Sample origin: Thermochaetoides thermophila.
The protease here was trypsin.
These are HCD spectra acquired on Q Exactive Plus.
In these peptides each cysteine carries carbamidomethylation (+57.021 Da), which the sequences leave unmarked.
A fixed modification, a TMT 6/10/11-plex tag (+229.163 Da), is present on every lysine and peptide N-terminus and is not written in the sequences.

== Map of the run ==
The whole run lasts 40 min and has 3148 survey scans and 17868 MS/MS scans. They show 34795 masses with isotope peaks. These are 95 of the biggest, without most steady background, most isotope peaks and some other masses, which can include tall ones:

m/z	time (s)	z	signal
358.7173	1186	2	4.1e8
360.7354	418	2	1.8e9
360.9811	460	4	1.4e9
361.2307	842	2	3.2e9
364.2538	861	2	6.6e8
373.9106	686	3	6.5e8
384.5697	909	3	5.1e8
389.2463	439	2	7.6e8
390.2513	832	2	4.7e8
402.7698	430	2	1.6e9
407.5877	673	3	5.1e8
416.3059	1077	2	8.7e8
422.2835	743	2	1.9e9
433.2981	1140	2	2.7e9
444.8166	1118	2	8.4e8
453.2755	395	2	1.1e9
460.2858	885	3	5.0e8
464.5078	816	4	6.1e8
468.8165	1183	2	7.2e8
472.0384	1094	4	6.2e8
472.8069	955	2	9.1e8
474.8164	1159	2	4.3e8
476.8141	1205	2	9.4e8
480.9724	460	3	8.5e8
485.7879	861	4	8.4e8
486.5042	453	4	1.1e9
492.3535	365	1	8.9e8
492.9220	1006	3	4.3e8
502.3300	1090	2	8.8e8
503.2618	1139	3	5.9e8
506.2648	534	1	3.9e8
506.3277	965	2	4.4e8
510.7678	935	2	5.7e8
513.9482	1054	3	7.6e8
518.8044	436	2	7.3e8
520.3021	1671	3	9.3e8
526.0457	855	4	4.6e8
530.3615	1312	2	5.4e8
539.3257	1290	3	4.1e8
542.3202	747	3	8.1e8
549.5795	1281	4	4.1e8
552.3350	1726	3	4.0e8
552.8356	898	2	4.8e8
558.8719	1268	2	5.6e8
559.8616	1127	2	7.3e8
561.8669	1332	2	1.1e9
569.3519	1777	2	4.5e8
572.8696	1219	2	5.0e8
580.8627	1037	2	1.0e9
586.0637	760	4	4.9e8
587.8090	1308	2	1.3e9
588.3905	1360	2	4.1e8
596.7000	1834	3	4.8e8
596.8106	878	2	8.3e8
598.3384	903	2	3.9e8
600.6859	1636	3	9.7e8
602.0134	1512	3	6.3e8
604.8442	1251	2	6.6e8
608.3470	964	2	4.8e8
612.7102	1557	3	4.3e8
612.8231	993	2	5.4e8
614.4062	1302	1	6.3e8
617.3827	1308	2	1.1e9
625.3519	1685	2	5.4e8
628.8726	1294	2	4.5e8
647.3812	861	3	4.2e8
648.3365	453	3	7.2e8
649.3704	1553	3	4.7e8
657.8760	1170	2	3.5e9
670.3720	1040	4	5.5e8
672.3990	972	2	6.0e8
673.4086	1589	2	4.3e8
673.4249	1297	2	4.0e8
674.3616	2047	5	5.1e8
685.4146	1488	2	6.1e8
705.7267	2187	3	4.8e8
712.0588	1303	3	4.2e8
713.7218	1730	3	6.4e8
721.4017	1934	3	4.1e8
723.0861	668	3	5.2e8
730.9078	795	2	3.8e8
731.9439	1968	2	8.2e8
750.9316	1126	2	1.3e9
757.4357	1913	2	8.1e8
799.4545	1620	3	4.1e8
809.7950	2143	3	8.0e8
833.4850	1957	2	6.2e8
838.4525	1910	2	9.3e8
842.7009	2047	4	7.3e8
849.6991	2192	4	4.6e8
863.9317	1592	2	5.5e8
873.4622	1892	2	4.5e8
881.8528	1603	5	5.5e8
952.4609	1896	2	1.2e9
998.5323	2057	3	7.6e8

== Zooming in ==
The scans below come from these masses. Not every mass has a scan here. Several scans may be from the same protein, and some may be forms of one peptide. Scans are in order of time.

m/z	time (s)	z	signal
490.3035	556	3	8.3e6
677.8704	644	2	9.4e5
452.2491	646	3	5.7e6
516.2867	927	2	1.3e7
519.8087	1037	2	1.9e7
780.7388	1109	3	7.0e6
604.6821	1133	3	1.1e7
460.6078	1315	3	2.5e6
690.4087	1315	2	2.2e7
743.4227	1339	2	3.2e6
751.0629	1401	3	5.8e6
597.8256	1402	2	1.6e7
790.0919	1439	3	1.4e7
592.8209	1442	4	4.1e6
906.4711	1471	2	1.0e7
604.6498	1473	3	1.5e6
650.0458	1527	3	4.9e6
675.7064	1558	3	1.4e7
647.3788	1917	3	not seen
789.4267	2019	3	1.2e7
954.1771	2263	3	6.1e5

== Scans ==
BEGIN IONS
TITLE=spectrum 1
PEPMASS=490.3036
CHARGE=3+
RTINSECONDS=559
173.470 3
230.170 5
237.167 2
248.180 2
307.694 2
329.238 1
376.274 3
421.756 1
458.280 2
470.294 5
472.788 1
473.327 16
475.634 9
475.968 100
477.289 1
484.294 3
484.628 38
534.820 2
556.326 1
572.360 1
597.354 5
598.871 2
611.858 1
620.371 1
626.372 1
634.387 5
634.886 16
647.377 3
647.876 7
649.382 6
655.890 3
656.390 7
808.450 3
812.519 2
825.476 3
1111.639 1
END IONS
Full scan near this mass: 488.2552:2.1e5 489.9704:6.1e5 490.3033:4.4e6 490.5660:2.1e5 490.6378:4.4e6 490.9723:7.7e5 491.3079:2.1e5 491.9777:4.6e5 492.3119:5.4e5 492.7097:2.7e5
Sequence: no peptide assigned

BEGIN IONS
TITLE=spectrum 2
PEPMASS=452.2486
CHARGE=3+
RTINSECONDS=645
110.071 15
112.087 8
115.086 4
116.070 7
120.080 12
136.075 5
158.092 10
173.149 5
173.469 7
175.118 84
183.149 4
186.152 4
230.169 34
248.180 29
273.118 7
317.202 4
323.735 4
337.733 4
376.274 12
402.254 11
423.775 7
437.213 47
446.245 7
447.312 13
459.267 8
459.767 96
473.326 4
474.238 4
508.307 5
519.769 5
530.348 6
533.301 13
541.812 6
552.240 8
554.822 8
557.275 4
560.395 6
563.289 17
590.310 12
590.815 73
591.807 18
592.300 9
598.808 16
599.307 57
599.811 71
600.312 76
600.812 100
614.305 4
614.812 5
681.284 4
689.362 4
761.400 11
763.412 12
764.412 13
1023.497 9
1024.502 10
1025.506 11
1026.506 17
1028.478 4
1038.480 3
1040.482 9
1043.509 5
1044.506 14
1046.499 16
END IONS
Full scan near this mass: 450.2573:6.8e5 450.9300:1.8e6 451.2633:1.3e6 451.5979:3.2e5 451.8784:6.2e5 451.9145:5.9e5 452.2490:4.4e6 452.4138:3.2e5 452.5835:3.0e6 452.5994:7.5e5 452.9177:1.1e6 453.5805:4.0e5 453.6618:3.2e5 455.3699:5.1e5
Sequence: SKEDFDR - 99%
Source protein: Probable electron transfer flavoprotein subunit alpha (CTHT_0034170, G0S648, Chaetomium thermophilum)
Fragment assignments: {"immonium R-NH3": 112.087, "immonium F": 120.080, "y1-NH3": 158.092, "y1": 175.118, "tag ion": 230.169, "y2-NH3": 273.118, "b1": 317.202, "b2(2+)": 337.733, "b3(2+)": 402.254, "y3": 437.213, "precursor-H2O(3+)": 446.245, "b4(2+)": 459.767, "y6(2+)": 519.769, "b5(2+)": 533.301, "y4": 552.240, "b6(2+)": 590.815, "y5": 681.284}

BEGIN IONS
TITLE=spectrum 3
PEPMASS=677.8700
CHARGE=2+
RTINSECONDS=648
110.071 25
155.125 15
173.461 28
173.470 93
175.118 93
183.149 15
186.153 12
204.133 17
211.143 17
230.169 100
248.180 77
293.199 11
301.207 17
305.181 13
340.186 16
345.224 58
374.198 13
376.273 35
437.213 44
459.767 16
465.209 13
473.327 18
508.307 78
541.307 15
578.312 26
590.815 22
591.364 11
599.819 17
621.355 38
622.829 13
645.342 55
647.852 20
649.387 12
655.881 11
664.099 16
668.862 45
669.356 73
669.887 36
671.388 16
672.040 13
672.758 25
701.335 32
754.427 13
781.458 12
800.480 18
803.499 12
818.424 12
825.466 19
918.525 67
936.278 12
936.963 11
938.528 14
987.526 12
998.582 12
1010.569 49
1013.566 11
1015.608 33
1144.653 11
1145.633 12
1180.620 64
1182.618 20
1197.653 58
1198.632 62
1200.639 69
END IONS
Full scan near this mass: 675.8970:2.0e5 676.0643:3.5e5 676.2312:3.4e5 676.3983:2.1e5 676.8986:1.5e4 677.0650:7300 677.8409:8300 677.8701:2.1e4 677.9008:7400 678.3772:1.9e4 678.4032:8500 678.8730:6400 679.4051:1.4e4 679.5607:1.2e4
Sequence: SKEDFDR - 40%
Source protein: Probable electron transfer flavoprotein subunit alpha (CTHT_0034170, G0S648, Chaetomium thermophilum), if the peptide is right
Fragment assignments: {"y1": 175.118, "tag ion": 230.169, "y3": 437.213, "b4(2+)": 459.767, "b6(2+)": 590.815, "precursor-H2O(2+)": 668.862, "precursor-NH3(2+)": 669.356, "b3": 803.499, "b4": 918.525, "b6": 1180.620}

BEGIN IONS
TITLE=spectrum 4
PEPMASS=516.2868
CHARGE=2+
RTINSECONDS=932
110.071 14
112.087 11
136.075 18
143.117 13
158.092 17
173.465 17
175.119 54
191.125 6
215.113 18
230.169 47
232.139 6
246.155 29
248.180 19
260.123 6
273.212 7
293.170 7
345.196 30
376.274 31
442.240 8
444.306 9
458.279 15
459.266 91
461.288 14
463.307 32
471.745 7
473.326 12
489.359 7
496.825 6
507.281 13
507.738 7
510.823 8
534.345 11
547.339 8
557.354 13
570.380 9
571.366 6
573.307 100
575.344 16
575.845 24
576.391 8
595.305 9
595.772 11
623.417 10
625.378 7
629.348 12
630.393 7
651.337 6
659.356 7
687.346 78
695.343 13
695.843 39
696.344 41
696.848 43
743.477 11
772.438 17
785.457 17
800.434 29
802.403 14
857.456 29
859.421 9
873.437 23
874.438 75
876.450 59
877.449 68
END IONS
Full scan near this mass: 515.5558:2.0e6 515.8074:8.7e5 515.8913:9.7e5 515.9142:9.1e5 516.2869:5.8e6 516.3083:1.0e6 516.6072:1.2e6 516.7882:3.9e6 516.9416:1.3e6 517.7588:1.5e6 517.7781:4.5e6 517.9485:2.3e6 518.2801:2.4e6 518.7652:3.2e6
Sequence: DLDNLGR - 98%
Source protein: Dolichyl-diphosphooligosaccharide--protein glycosyltransferase subunit STT3 (CTHT_0009650, G0S0D7, Chaetomium thermophilum)
Fragment assignments: {"immonium R-NH3": 112.087, "y1-NH3": 158.092, "y1": 175.119, "y2-NH3": 215.113, "tag ion": 230.169, "y2": 232.139, "b1": 345.196, "y4-NH3": 442.240, "b2": 458.279, "y4": 459.266, "precursor-H2O(2+)": 507.281, "b3": 573.307, "a4": 659.356, "b4": 687.346, "a5": 772.438, "b5": 800.434, "b6": 857.456}

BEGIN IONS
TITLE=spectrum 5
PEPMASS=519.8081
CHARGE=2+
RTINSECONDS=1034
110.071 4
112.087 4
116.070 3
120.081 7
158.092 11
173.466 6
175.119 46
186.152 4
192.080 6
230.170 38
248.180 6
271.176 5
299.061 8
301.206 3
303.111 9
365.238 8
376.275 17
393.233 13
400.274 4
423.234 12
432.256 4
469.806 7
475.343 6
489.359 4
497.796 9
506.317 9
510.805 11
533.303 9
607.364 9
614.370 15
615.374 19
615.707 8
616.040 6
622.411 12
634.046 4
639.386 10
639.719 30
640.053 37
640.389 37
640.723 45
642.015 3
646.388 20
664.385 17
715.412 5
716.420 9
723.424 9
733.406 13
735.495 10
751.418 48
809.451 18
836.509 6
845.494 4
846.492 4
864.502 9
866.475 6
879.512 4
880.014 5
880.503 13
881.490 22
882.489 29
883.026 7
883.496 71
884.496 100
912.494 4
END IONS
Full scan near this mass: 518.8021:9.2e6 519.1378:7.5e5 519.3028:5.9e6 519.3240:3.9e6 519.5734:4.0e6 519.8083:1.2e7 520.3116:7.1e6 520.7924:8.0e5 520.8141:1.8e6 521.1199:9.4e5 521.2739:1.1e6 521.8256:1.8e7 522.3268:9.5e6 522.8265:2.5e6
Sequence: YLTGSIR - 99%
Source protein: Methyltransferase-like protein (CTHT_0013910, G0S1K3, Chaetomium thermophilum)
Fragment assignments: {"immonium R-NH3": 112.087, "y1-NH3": 158.092, "y1": 175.119, "tag ion": 230.170, "y2-NH3": 271.176, "a1": 365.238, "b1": 393.233, "y4": 432.256, "b2": 506.317, "precursor-H2O(2+)": 510.805, "y5": 533.303, "b3": 607.364, "y6": 646.388, "b4": 664.385, "a5": 723.424, "b5-H2O": 733.406, "b5": 751.418, "a6": 836.509, "b6-H2O": 846.492, "b6": 864.502}

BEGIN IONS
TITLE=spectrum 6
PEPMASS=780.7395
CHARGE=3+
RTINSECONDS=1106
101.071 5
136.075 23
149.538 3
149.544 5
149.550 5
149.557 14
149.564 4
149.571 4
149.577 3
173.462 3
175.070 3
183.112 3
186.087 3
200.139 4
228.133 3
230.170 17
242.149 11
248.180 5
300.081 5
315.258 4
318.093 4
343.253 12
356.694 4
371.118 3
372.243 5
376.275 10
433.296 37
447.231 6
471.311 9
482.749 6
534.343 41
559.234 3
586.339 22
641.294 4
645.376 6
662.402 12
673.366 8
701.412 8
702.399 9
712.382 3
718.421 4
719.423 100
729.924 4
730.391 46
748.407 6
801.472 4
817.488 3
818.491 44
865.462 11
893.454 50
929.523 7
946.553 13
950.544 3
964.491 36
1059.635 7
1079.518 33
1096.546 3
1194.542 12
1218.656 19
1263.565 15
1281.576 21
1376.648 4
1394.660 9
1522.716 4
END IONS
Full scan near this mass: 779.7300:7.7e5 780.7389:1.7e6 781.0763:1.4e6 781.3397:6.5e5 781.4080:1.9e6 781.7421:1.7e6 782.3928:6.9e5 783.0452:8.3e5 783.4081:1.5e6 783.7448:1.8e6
Sequence: AAVDSGYADN(+0.98)SLQVGQTGK - 99%
Source protein: Probable electron transfer flavoprotein subunit alpha (CTHT_0034170, G0S648, Chaetomium thermophilum)
Fragment assignments: {"immonium Q": 101.071, "immonium Y": 136.075, "int(GQ)": 186.087, "int(QV-CO)": 200.139, "int(QV)": 228.133, "tag ion": 230.170, "int(LQ)": 242.149, "int(DN(+0.98)S-H2O)": 300.081, "int(DN(+0.98)S)": 318.093, "b2": 372.243, "y1": 376.275, "y2": 433.296, "b3": 471.311, "y3": 534.343, "b4": 586.339, "y4-NH3": 645.376, "y4": 662.402, "b5": 673.366, "y5-H2O": 701.412, "y5-NH3": 702.399, "b6-H2O": 712.382, "y5": 719.423, "b6": 730.391, "y6-NH3": 801.472, "y6": 818.491, "a7": 865.462, "b7": 893.454, "y7-NH3": 929.523, "y7": 946.553, "b8": 964.491, "y8": 1059.635, "b9": 1079.518, "b10": 1194.542, "b11-H2O": 1263.565, "b11": 1281.576, "b12-H2O": 1376.648, "b12": 1394.660, "b13": 1522.716}

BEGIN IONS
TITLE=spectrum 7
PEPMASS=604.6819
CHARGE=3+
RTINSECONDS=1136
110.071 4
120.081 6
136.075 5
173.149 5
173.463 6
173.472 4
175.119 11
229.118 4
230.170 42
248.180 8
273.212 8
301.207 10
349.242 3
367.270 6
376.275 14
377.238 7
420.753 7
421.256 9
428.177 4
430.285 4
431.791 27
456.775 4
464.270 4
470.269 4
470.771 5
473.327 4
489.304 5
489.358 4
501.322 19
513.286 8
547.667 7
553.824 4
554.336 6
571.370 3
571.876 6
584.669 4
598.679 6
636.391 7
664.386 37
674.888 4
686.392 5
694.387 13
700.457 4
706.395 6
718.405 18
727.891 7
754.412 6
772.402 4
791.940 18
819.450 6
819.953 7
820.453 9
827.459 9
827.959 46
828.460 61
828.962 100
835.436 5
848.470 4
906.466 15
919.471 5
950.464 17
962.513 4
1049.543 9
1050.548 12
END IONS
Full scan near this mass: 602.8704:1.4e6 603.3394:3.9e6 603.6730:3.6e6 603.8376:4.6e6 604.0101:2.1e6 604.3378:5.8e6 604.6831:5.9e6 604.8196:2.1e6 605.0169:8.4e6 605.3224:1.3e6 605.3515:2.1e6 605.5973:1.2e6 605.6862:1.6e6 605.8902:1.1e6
Sequence: FSLEEDEKK - 99%
Source protein: Nucleosome assembly protein (CTHT_0061330, G0SFA2, Chaetomium thermophilum)
Fragment assignments: {"immonium F": 120.081, "tag ion": 230.170, "a1": 349.242, "y2(2+)": 367.270, "y1": 376.275, "b1": 377.238, "y3(2+)": 431.791, "b2": 464.270, "y4(2+)": 489.304, "y5(2+)": 553.824, "precursor-H2O(3+)": 598.679, "y7(2+)": 674.888, "b4": 706.395, "y8(2+)": 718.405, "b5": 835.436, "b6": 950.464}

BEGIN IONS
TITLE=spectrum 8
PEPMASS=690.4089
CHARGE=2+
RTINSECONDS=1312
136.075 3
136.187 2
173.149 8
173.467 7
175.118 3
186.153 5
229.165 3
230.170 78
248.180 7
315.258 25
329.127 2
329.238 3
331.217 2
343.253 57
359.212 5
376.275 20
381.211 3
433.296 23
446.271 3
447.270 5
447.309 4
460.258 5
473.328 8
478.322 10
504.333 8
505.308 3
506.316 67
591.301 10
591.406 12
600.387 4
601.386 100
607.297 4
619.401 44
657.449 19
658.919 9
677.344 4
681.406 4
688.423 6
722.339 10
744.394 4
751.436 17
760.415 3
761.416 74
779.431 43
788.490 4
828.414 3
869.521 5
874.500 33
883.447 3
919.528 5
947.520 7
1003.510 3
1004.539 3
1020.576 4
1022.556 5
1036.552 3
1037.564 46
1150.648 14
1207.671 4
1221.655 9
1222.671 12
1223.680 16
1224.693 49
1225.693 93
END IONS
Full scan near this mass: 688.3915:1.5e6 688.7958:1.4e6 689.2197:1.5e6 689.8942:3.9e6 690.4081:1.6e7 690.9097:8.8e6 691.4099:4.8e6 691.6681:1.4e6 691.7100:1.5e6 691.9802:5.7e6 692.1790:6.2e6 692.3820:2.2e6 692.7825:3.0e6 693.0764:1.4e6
Sequence: LYICPAGK - 99%
Source protein: Methyltransferase-like protein (CTHT_0013910, G0S1K3, Chaetomium thermophilum)
Fragment assignments: {"immonium Y": 136.075, "tag ion": 230.170, "a1": 315.258, "int(CPA)": 329.127, "b1": 343.253, "y1": 376.275, "y5(2+)": 381.211, "y2": 433.296, "a2": 478.322, "y3": 504.333, "b2": 506.316, "a3": 591.406, "y4": 601.386, "b3": 619.401, "precursor-H2O(2+)": 681.406, "y5-NH3": 744.394, "a4": 751.436, "y5": 761.416, "b4": 779.431, "y6": 874.500, "a6": 919.528, "b6": 947.520, "b7": 1004.539, "y7": 1037.564}

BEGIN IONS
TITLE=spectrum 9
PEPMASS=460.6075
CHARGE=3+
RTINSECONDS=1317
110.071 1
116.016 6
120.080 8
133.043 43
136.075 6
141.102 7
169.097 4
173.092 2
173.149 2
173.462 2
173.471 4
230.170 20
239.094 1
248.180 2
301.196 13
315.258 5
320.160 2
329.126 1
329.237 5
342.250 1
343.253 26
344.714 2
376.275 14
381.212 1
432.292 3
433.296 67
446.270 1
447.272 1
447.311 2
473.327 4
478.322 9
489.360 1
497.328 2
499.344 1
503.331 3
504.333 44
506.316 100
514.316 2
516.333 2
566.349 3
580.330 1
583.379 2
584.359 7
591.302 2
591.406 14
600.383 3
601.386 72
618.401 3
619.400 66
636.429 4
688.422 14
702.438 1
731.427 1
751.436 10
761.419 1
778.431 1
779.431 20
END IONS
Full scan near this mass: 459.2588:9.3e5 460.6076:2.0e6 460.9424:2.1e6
The same neutral mass as scan 8, at another charge and at about the same time. Recurring here: scan 8's b3, b4, y1, y2, y3, y4, y5 and y5(2+).
Sequence: LYICPAGK - 99%
Source protein: Methyltransferase-like protein (CTHT_0013910, G0S1K3, Chaetomium thermophilum)
Fragment assignments: {"immonium C(cam)": 133.043, "immonium Y": 136.075, "int(PA-CO)": 141.102, "int(PA)": 169.097, "tag ion": 230.170, "y4(2+)": 301.196, "a1": 315.258, "int(CPA)": 329.126, "b1": 343.253, "y1": 376.275, "y5(2+)": 381.212, "y2": 433.296, "a2": 478.322, "y3": 504.333, "b2": 506.316, "y4-H2O": 583.379, "y4-NH3": 584.359, "a3": 591.406, "y4": 601.386, "b3": 619.400, "a4": 751.436, "y5": 761.419, "b4": 779.431}

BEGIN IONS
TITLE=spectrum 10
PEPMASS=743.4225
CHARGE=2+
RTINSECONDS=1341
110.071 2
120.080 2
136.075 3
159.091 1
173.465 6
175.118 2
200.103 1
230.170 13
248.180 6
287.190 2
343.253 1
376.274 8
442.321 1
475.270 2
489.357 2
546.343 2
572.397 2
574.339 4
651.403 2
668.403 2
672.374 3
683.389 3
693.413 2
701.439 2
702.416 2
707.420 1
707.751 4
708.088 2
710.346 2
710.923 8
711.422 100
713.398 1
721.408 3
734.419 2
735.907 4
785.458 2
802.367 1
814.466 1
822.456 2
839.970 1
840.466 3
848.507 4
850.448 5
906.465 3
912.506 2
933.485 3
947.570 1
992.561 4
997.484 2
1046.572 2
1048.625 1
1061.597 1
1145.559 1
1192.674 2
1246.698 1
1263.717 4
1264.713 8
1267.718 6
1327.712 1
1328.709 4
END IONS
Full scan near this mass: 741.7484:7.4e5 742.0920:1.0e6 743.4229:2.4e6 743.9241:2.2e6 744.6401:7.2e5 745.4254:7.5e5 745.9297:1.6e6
Sequence: GSTVFEM(+15.99)IK - 90%
Source protein: UDP-glucose 4-epimerase (CTHT_0037640, G0S804, Chaetomium thermophilum)
Fragment assignments: {"immonium F": 120.080, "tag ion": 230.170, "b1": 287.190, "y1": 376.274, "b3": 475.270, "y2": 489.357, "a4": 546.343, "y3-CH4SO": 572.397, "b4": 574.339, "a5": 693.413, "y4-CH4SO": 701.439, "precursor-CH4SO(2+)": 711.422, "b5": 721.408, "precursor-H2O(2+)": 734.419, "a6": 822.456, "y5-CH4SO": 848.507, "b6": 850.448, "y5": 912.506, "b7-CH4SO": 933.485, "y6-CH4SO": 947.570, "b7": 997.484, "b8-CH4SO": 1046.572, "y7-CH4SO": 1048.625}

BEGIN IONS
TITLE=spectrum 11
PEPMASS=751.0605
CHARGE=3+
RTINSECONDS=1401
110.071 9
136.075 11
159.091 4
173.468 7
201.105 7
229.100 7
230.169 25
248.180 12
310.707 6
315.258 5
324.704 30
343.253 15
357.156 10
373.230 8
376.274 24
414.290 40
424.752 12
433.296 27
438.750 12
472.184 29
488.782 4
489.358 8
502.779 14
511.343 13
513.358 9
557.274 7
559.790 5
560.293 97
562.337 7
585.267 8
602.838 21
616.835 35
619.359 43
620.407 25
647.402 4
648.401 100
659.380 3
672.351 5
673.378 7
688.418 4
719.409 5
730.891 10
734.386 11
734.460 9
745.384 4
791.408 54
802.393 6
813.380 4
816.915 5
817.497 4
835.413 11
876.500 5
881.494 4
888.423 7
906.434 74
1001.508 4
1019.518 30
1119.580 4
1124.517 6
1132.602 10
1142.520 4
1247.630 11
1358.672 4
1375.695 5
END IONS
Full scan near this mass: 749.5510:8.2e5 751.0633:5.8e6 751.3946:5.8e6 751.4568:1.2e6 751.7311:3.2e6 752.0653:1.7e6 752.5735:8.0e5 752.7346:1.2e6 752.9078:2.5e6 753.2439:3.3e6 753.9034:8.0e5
Sequence: LAPHPMQDLIDGDGEGK - 99%
Source protein: Glycine cleavage system P protein (CTHT_0010930, G0S0R1, Chaetomium thermophilum)
Fragment assignments: {"immonium H": 110.071, "int(PM-CO)": 201.105, "int(PM)": 229.100, "tag ion": 230.169, "a1": 315.258, "b4(2+)": 324.704, "b1": 343.253, "int(PMQ)": 357.156, "b5(2+)": 373.230, "y1": 376.274, "b2": 414.290, "y2": 433.296, "b6(2+)": 438.750, "int(PMQD)": 472.184, "b7(2+)": 502.779, "b3": 511.343, "b8(2+)": 560.293, "y3": 562.337, "int(PMQDL)": 585.267, "b9(2+)": 616.835, "y4": 619.359, "a4": 620.407, "b4": 648.401, "b10(2+)": 673.378, "b11(2+)": 730.891, "y5": 734.386, "precursor-NH3(3+)": 745.384, "y6": 791.408, "y13(2+)": 802.393, "b13(2+)": 816.915, "b6": 876.500, "y7-H2O": 888.423, "y7": 906.434, "y8-H2O": 1001.508, "y8": 1019.518, "b8": 1119.580, "y9": 1132.602, "y10": 1247.630, "y11": 1375.695}

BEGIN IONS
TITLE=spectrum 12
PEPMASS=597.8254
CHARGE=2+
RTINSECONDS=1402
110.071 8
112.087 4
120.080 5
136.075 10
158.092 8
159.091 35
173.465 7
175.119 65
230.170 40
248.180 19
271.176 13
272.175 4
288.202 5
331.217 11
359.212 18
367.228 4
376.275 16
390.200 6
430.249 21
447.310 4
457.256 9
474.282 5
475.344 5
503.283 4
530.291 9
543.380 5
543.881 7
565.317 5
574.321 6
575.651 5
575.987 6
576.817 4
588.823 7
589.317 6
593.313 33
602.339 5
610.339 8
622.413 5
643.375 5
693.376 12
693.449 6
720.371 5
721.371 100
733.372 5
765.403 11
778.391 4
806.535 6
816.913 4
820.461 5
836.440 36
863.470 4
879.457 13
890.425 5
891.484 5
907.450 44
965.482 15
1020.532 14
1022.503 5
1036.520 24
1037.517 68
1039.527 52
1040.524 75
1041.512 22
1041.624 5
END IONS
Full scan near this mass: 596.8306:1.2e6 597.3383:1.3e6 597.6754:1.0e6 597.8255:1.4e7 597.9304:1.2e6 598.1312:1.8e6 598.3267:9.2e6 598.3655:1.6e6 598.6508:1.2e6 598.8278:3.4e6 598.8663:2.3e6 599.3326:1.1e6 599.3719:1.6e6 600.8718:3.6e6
Sequence: EAYQWLR - 99%
Source protein: Dolichyl-diphosphooligosaccharide--protein glycosyltransferase subunit STT3 (CTHT_0009650, G0S0D7, Chaetomium thermophilum)
Fragment assignments: {"immonium R-NH3": 112.087, "immonium Y": 136.075, "y1-NH3": 158.092, "immonium W": 159.091, "y1": 175.119, "tag ion": 230.170, "y2-NH3": 271.176, "y2": 288.202, "a1": 331.217, "b1": 359.212, "b2": 430.249, "y3-NH3": 457.256, "y3": 474.282, "a3": 565.317, "precursor-H2O(2+)": 588.823, "precursor-NH3(2+)": 589.317, "b3": 593.313, "y4": 602.339, "a4": 693.376, "b4": 721.371, "y5": 765.403, "y6": 836.440, "a5": 879.457, "b5-NH3": 890.425, "b5": 907.450, "b6": 1020.532}

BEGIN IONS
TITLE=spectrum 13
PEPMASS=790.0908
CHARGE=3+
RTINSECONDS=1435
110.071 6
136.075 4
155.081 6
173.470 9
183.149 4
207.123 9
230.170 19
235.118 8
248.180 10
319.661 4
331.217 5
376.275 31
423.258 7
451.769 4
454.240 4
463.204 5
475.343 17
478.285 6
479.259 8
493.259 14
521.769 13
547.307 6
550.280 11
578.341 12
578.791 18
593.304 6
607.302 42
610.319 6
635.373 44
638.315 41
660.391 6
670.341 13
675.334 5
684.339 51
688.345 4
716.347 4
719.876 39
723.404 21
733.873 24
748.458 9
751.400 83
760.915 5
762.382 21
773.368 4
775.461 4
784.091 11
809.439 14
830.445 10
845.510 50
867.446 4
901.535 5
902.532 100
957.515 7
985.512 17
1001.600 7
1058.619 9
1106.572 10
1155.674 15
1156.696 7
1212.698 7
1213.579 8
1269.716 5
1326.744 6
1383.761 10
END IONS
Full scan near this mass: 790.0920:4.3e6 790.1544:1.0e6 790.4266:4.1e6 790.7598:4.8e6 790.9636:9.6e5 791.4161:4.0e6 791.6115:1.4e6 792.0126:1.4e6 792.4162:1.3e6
Sequence: TFCIPHGGGGPGVGPICVK - 99%
Source protein: Glycine cleavage system P protein (CTHT_0010930, G0S0R1, Chaetomium thermophilum)
Fragment assignments: {"immonium H": 110.071, "int(GP)": 155.081, "int(PH-CO)": 207.123, "tag ion": 230.170, "int(PH)": 235.118, "b1": 331.217, "y1": 376.275, "y5(2+)": 423.258, "y6(2+)": 451.769, "int(PHGGGG)": 463.204, "y2": 475.343, "b2": 478.285, "b6(2+)": 493.259, "b7(2+)": 521.769, "b8(2+)": 550.280, "y9(2+)": 578.341, "b9(2+)": 578.791, "b10(2+)": 607.302, "a3": 610.319, "y3": 635.373, "b3": 638.315, "b12-H2O(2+)": 675.334, "b12(2+)": 684.339, "a4": 723.404, "b13(2+)": 733.873, "y4": 748.458, "b4": 751.400, "y14(2+)": 760.915, "b14(2+)": 762.382, "precursor-H2O(3+)": 784.091, "y15(2+)": 809.439, "b5-H2O": 830.445, "y5": 845.510, "b16(2+)": 867.446, "y6": 902.532, "a6": 957.515, "b6": 985.512, "y7": 1001.600, "y8": 1058.619, "y9": 1155.674, "y10": 1212.698, "y11": 1269.716, "y12": 1326.744, "y13": 1383.761}

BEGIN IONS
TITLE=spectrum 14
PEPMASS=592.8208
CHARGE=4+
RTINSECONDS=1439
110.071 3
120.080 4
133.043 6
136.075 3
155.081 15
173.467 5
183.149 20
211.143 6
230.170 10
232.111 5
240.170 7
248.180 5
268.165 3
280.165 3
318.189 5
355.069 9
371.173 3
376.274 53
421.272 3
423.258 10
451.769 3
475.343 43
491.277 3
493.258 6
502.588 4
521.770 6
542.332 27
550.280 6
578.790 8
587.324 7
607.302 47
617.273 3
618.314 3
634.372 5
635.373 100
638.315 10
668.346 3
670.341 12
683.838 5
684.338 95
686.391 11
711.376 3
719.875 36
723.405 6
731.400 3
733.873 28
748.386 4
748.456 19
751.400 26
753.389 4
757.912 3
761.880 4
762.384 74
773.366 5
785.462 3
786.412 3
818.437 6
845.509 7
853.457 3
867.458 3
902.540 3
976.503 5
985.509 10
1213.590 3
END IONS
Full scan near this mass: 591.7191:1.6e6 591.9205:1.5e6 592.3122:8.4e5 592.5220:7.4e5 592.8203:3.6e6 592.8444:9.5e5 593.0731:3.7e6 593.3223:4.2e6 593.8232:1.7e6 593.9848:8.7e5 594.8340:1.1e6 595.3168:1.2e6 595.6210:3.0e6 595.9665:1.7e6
The same neutral mass as scan 13, in a different charge state and at about the same time. The peaks in common include that scan's b16(2+), y1, y2, y3, y4, y5, y5(2+) and y6(2+).
Sequence: TFCIPHGGGGPGVGPICVK - 99%
Source protein: Glycine cleavage system P protein (CTHT_0010930, G0S0R1, Chaetomium thermophilum)
Fragment assignments: {"immonium H": 110.071, "immonium F": 120.080, "immonium C(cam)": 133.043, "int(GP)": 155.081, "int(IP-CO)": 183.149, "int(IP)": 211.143, "tag ion": 230.170, "int(GPI)": 268.165, "y3(2+)": 318.189, "int(CIP)": 371.173, "y1": 376.274, "y5(2+)": 423.258, "y6(2+)": 451.769, "y2": 475.343, "b6(2+)": 493.258, "b7(2+)": 521.770, "b8(2+)": 550.280, "b9(2+)": 578.790, "b10(2+)": 607.302, "y3": 635.373, "b3": 638.315, "b12(2+)": 684.338, "a4": 723.405, "b13(2+)": 733.873, "y4": 748.456, "b4": 751.400, "b14(2+)": 762.384, "y5": 845.509, "b16(2+)": 867.458, "b6": 985.509, "b10": 1213.590}

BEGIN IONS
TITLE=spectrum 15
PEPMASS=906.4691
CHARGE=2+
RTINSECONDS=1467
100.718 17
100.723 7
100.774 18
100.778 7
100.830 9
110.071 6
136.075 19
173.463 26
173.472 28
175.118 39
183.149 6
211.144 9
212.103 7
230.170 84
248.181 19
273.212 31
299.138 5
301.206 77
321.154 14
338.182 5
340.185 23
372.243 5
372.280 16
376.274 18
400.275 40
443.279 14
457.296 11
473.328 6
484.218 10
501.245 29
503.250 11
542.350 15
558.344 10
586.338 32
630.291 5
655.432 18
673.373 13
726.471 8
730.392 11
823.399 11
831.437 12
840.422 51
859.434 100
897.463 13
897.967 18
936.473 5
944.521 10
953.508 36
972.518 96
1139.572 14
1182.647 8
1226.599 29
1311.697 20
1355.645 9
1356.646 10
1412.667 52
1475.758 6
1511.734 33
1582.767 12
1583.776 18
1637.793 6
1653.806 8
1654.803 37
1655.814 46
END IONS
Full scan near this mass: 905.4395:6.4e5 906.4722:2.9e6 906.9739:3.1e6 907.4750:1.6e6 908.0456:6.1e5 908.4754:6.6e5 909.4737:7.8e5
Sequence: AVGESGEIPLEYYR - 99%
Source protein: UDP-glucose 4-epimerase (CTHT_0037640, G0S804, Chaetomium thermophilum)
Fragment assignments: {"immonium Y": 136.075, "y1": 175.118, "int(IP-CO)": 183.149, "int(IP)": 211.144, "tag ion": 230.170, "a1": 273.212, "b1": 301.206, "y2-NH3": 321.154, "y2": 338.182, "int(EIP)": 340.185, "a2": 372.280, "b2": 400.275, "b3": 457.296, "y3-NH3": 484.218, "y3": 501.245, "int(PLEY)": 503.250, "a4": 558.344, "b4": 586.338, "y4": 630.291, "b5": 673.373, "b6": 730.392, "y6-NH3": 823.399, "a7": 831.437, "y6": 840.422, "b7": 859.434, "precursor-H2O(2+)": 897.463, "precursor-H2O(2+)+i": 897.967, "y7-NH3": 936.473, "a8": 944.521, "y7": 953.508, "b8": 972.518, "y9": 1139.572, "b10": 1182.647, "y10": 1226.599, "b11": 1311.697, "y11": 1355.645, "y11+i": 1356.646, "y12": 1412.667, "y13": 1511.734}

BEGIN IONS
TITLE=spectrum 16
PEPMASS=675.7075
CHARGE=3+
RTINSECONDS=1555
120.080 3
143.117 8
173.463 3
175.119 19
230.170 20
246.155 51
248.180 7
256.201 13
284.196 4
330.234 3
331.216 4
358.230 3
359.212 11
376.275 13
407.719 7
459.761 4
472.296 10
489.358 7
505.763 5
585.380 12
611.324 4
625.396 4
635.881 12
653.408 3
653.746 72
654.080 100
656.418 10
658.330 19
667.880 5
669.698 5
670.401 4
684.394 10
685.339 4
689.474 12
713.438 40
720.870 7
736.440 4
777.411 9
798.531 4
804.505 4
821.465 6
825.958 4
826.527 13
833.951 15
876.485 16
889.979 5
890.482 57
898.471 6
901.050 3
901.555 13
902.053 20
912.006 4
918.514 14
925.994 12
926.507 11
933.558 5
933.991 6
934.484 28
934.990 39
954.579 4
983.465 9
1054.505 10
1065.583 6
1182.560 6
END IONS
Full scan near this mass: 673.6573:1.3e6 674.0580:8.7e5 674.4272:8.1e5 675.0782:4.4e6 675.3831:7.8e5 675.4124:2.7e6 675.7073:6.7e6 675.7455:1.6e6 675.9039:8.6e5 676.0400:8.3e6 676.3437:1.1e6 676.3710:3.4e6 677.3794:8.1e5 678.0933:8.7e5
Sequence: ELLAGIQAGERPWEAR - 99%
Source protein: Transcription factor BYE1 (CTHT_0064100, G0SEK8, Chaetomium thermophilum)
Fragment assignments: {"y1": 175.119, "tag ion": 230.170, "y2": 246.155, "a1": 331.216, "b1": 359.212, "y6(2+)": 407.719, "b2": 472.296, "b3": 585.380, "b4": 656.418, "y5": 658.330, "precursor-H2O(3+)": 669.698, "b11(2+)": 684.394, "b5": 713.438, "y13(2+)": 720.870, "y14(2+)": 777.411, "a6": 798.531, "b13(2+)": 825.958, "b6": 826.527, "y15(2+)": 833.951, "b14(2+)": 890.482, "b15(2+)": 925.994, "b7": 954.579, "y8-NH3": 983.465, "y9-NH3": 1054.505, "y10-NH3": 1182.560}

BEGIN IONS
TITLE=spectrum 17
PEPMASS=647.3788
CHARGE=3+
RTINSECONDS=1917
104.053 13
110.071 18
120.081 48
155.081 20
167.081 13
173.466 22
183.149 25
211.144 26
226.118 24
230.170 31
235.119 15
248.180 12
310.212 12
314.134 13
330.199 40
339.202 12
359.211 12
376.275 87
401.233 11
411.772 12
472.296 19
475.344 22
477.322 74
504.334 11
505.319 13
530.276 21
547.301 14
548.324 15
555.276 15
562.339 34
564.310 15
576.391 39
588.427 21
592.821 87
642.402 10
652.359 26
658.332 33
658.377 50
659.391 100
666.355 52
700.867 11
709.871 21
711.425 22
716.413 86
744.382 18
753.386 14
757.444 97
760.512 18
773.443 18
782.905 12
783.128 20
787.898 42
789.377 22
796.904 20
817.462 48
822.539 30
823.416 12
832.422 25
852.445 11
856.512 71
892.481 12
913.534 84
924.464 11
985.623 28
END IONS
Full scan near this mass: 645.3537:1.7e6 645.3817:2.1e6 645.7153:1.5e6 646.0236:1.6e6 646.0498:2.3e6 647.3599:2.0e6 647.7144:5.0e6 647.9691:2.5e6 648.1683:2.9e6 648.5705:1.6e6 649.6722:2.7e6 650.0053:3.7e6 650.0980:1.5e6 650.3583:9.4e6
Sequence: ELWVVGPLTGPGEK - 99%
Source protein: Uncharacterized protein (CTHT_0021510, G0S3J8, Chaetomium thermophilum)
Fragment assignments: {"tag ion": 230.170, "y4(2+)": 330.199, "b1": 359.211, "y1": 376.275, "b2": 472.296, "y2": 505.319, "y3": 562.339, "b3": 658.377, "y4": 659.391, "y5": 716.413, "b4": 757.444, "y6": 817.462, "b5": 856.512, "b6": 913.534}

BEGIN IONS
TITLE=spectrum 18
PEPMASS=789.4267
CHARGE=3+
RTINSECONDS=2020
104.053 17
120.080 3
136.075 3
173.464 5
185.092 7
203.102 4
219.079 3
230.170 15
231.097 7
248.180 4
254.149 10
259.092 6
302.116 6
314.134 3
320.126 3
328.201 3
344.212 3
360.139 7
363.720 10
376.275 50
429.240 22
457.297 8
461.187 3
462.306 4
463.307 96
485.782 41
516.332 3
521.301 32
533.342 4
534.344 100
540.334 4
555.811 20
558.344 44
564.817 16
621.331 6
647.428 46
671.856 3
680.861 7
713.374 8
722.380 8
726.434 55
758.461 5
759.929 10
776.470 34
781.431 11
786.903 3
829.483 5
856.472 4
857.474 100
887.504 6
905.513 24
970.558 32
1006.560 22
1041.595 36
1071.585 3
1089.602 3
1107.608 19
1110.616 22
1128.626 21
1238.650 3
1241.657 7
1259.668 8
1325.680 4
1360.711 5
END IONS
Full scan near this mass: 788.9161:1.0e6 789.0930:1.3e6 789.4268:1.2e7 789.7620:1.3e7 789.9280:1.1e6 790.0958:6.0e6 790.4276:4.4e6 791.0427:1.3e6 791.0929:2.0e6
Sequence: NLTPAMLASMTTEELASK - 99%
Source protein: Transcription factor BYE1 (CTHT_0064100, G0SEK8, Chaetomium thermophilum)
Fragment assignments: {"immonium M": 104.053, "int(TT-H2O)": 185.092, "int(TT)": 203.102, "int(SM)": 219.079, "tag ion": 230.170, "int(TE)": 231.097, "int(EE)": 259.092, "int(SMT-H2O)": 302.116, "int(SMT)": 320.126, "b1": 344.212, "int(TEE)": 360.139, "y1": 376.275, "b2": 457.297, "int(TTEE)": 461.187, "y2": 463.307, "y3-H2O": 516.332, "y3": 534.344, "b3-H2O": 540.334, "b3": 558.344, "y4": 647.428, "b5": 726.434, "y5-H2O": 758.461, "y5": 776.470, "a6": 829.483, "b6": 857.474, "y6-H2O": 887.504, "y6": 905.513, "b7": 970.558, "y7": 1006.560, "b8": 1041.595, "y8-H2O": 1089.602, "y8": 1107.608, "b9-H2O": 1110.616, "b9": 1128.626, "y9": 1238.650, "b10-H2O": 1241.657, "b10": 1259.668, "y10": 1325.680, "b11": 1360.711}

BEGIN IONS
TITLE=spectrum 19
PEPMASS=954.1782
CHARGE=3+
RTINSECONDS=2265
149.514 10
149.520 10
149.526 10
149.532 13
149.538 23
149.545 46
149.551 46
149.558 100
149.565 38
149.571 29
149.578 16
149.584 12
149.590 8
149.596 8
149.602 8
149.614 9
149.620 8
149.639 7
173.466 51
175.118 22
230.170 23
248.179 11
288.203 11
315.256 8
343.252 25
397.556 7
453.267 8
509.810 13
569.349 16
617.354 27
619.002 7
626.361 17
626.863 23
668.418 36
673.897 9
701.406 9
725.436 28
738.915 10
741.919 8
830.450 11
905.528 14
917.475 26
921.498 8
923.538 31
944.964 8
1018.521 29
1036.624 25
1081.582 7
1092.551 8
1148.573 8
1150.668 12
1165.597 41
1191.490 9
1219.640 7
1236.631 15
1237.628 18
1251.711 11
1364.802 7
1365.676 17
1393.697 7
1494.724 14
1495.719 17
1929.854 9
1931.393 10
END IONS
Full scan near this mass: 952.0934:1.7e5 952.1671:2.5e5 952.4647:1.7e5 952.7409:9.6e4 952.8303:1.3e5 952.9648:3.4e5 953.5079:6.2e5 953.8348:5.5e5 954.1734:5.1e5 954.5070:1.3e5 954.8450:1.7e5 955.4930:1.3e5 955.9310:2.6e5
Sequence: LPEVGPTLNTLEEAFTSENWIIR as its M+2 isotope - 99%
Source protein: Dolichyl-diphosphooligosaccharide--protein glycosyltransferase subunit STT3 (CTHT_0009650, G0S0D7, Chaetomium thermophilum)
Fragment assignments: {"y1": 175.118, "tag ion": 230.170, "y2": 288.203, "a1": 315.256, "b1": 343.252, "b3": 569.349, "b4": 668.418, "y5": 701.406, "b5": 725.436, "y6": 830.450, "b7-H2O": 905.528, "y7": 917.475, "b7": 923.538, "y8": 1018.521, "b8": 1036.624, "y9-NH3": 1148.573, "b9": 1150.668, "y9": 1165.597, "y10": 1236.631, "y10+i": 1237.628, "b10": 1251.711, "b11": 1364.802, "y11": 1365.676, "y12": 1494.724, "y12+i": 1495.719}

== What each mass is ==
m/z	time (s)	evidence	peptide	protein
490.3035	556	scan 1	unlabelled	-
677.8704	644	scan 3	SKEDFDR (only a guess)	Probable electron transfer flavoprotein subunit alpha (G0S648), if the peptide is right
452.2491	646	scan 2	SKEDFDR	Probable electron transfer flavoprotein subunit alpha (G0S648)
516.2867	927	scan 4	DLDNLGR	Dolichyl-diphosphooligosaccharide--protein glycosyltransferase subunit STT3 (G0S0D7)
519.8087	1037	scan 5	YLTGSIR	Methyltransferase-like protein (G0S1K3)
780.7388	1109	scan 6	AAVDSGYADN(+0.98)SLQVGQTGK	Probable electron transfer flavoprotein subunit alpha (G0S648)
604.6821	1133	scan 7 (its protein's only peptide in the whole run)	FSLEEDEKK	Nucleosome assembly protein (G0SFA2) (rests on one peptide)
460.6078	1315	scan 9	LYICPAGK	Methyltransferase-like protein (G0S1K3)
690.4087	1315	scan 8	LYICPAGK	Methyltransferase-like protein (G0S1K3)
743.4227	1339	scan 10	GSTVFEM(+15.99)IK	UDP-glucose 4-epimerase (G0S804)
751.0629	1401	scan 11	LAPHPMQDLIDGDGEGK	Glycine cleavage system P protein (G0S0R1)
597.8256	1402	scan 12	EAYQWLR	Dolichyl-diphosphooligosaccharide--protein glycosyltransferase subunit STT3 (G0S0D7)
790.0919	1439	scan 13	TFCIPHGGGGPGVGPICVK	Glycine cleavage system P protein (G0S0R1)
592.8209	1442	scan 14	TFCIPHGGGGPGVGPICVK	Glycine cleavage system P protein (G0S0R1)
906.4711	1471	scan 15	AVGESGEIPLEYYR	UDP-glucose 4-epimerase (G0S804)
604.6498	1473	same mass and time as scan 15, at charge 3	AVGESGEIPLEYYR	UDP-glucose 4-epimerase (G0S804)
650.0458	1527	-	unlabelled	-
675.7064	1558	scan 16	ELLAGIQAGERPWEAR	Transcription factor BYE1 (G0SEK8)
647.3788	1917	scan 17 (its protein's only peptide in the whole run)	ELWVVGPLTGPGEK	Uncharacterized protein (G0S3J8) (rests on one peptide)
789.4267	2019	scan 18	NLTPAMLASMTTEELASK	Transcription factor BYE1 (G0SEK8)
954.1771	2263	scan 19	LPEVGPTLNTLEEAFTSENWIIR as its M+2 isotope	Dolichyl-diphosphooligosaccharide--protein glycosyltransferase subunit STT3 (G0S0D7)

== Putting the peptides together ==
- Scans 2 and 6: 2 peptides of Probable electron transfer flavoprotein subunit alpha (CTHT_0034170, G0S648, Chaetomium thermophilum). These scans cover residues 244-250 and 268-286 of its 353 residues. Scan 3 may belong here too.
- Scans 4, 12 and 19: 3 peptides of Dolichyl-diphosphooligosaccharide--protein glycosyltransferase subunit STT3 (CTHT_0009650, G0S0D7, Chaetomium thermophilum). These scans cover residues 715-721, 872-894 and 900-906 of its 935 residues.
- Scans 5, 8 and 9: 2 peptides of Methyltransferase-like protein (CTHT_0013910, G0S1K3, Chaetomium thermophilum). These scans cover residues 113-120 and 191-197 of its 357 residues.
- Scans 10 and 15: 2 peptides of UDP-glucose 4-epimerase (CTHT_0037640, G0S804, Chaetomium thermophilum). These scans cover residues 91-104 and 287-295 of its 375 residues.
- Scans 11, 13 and 14: 2 peptides of Glycine cleavage system P protein (CTHT_0010930, G0S0R1, Chaetomium thermophilum). These scans cover residues 824-842 and 1012-1028 of its 1079 residues.
- Scans 16 and 18: 2 peptides of Transcription factor BYE1 (CTHT_0064100, G0SEK8, Chaetomium thermophilum). These scans cover residues 173-188 and 393-410 of its 1079 residues.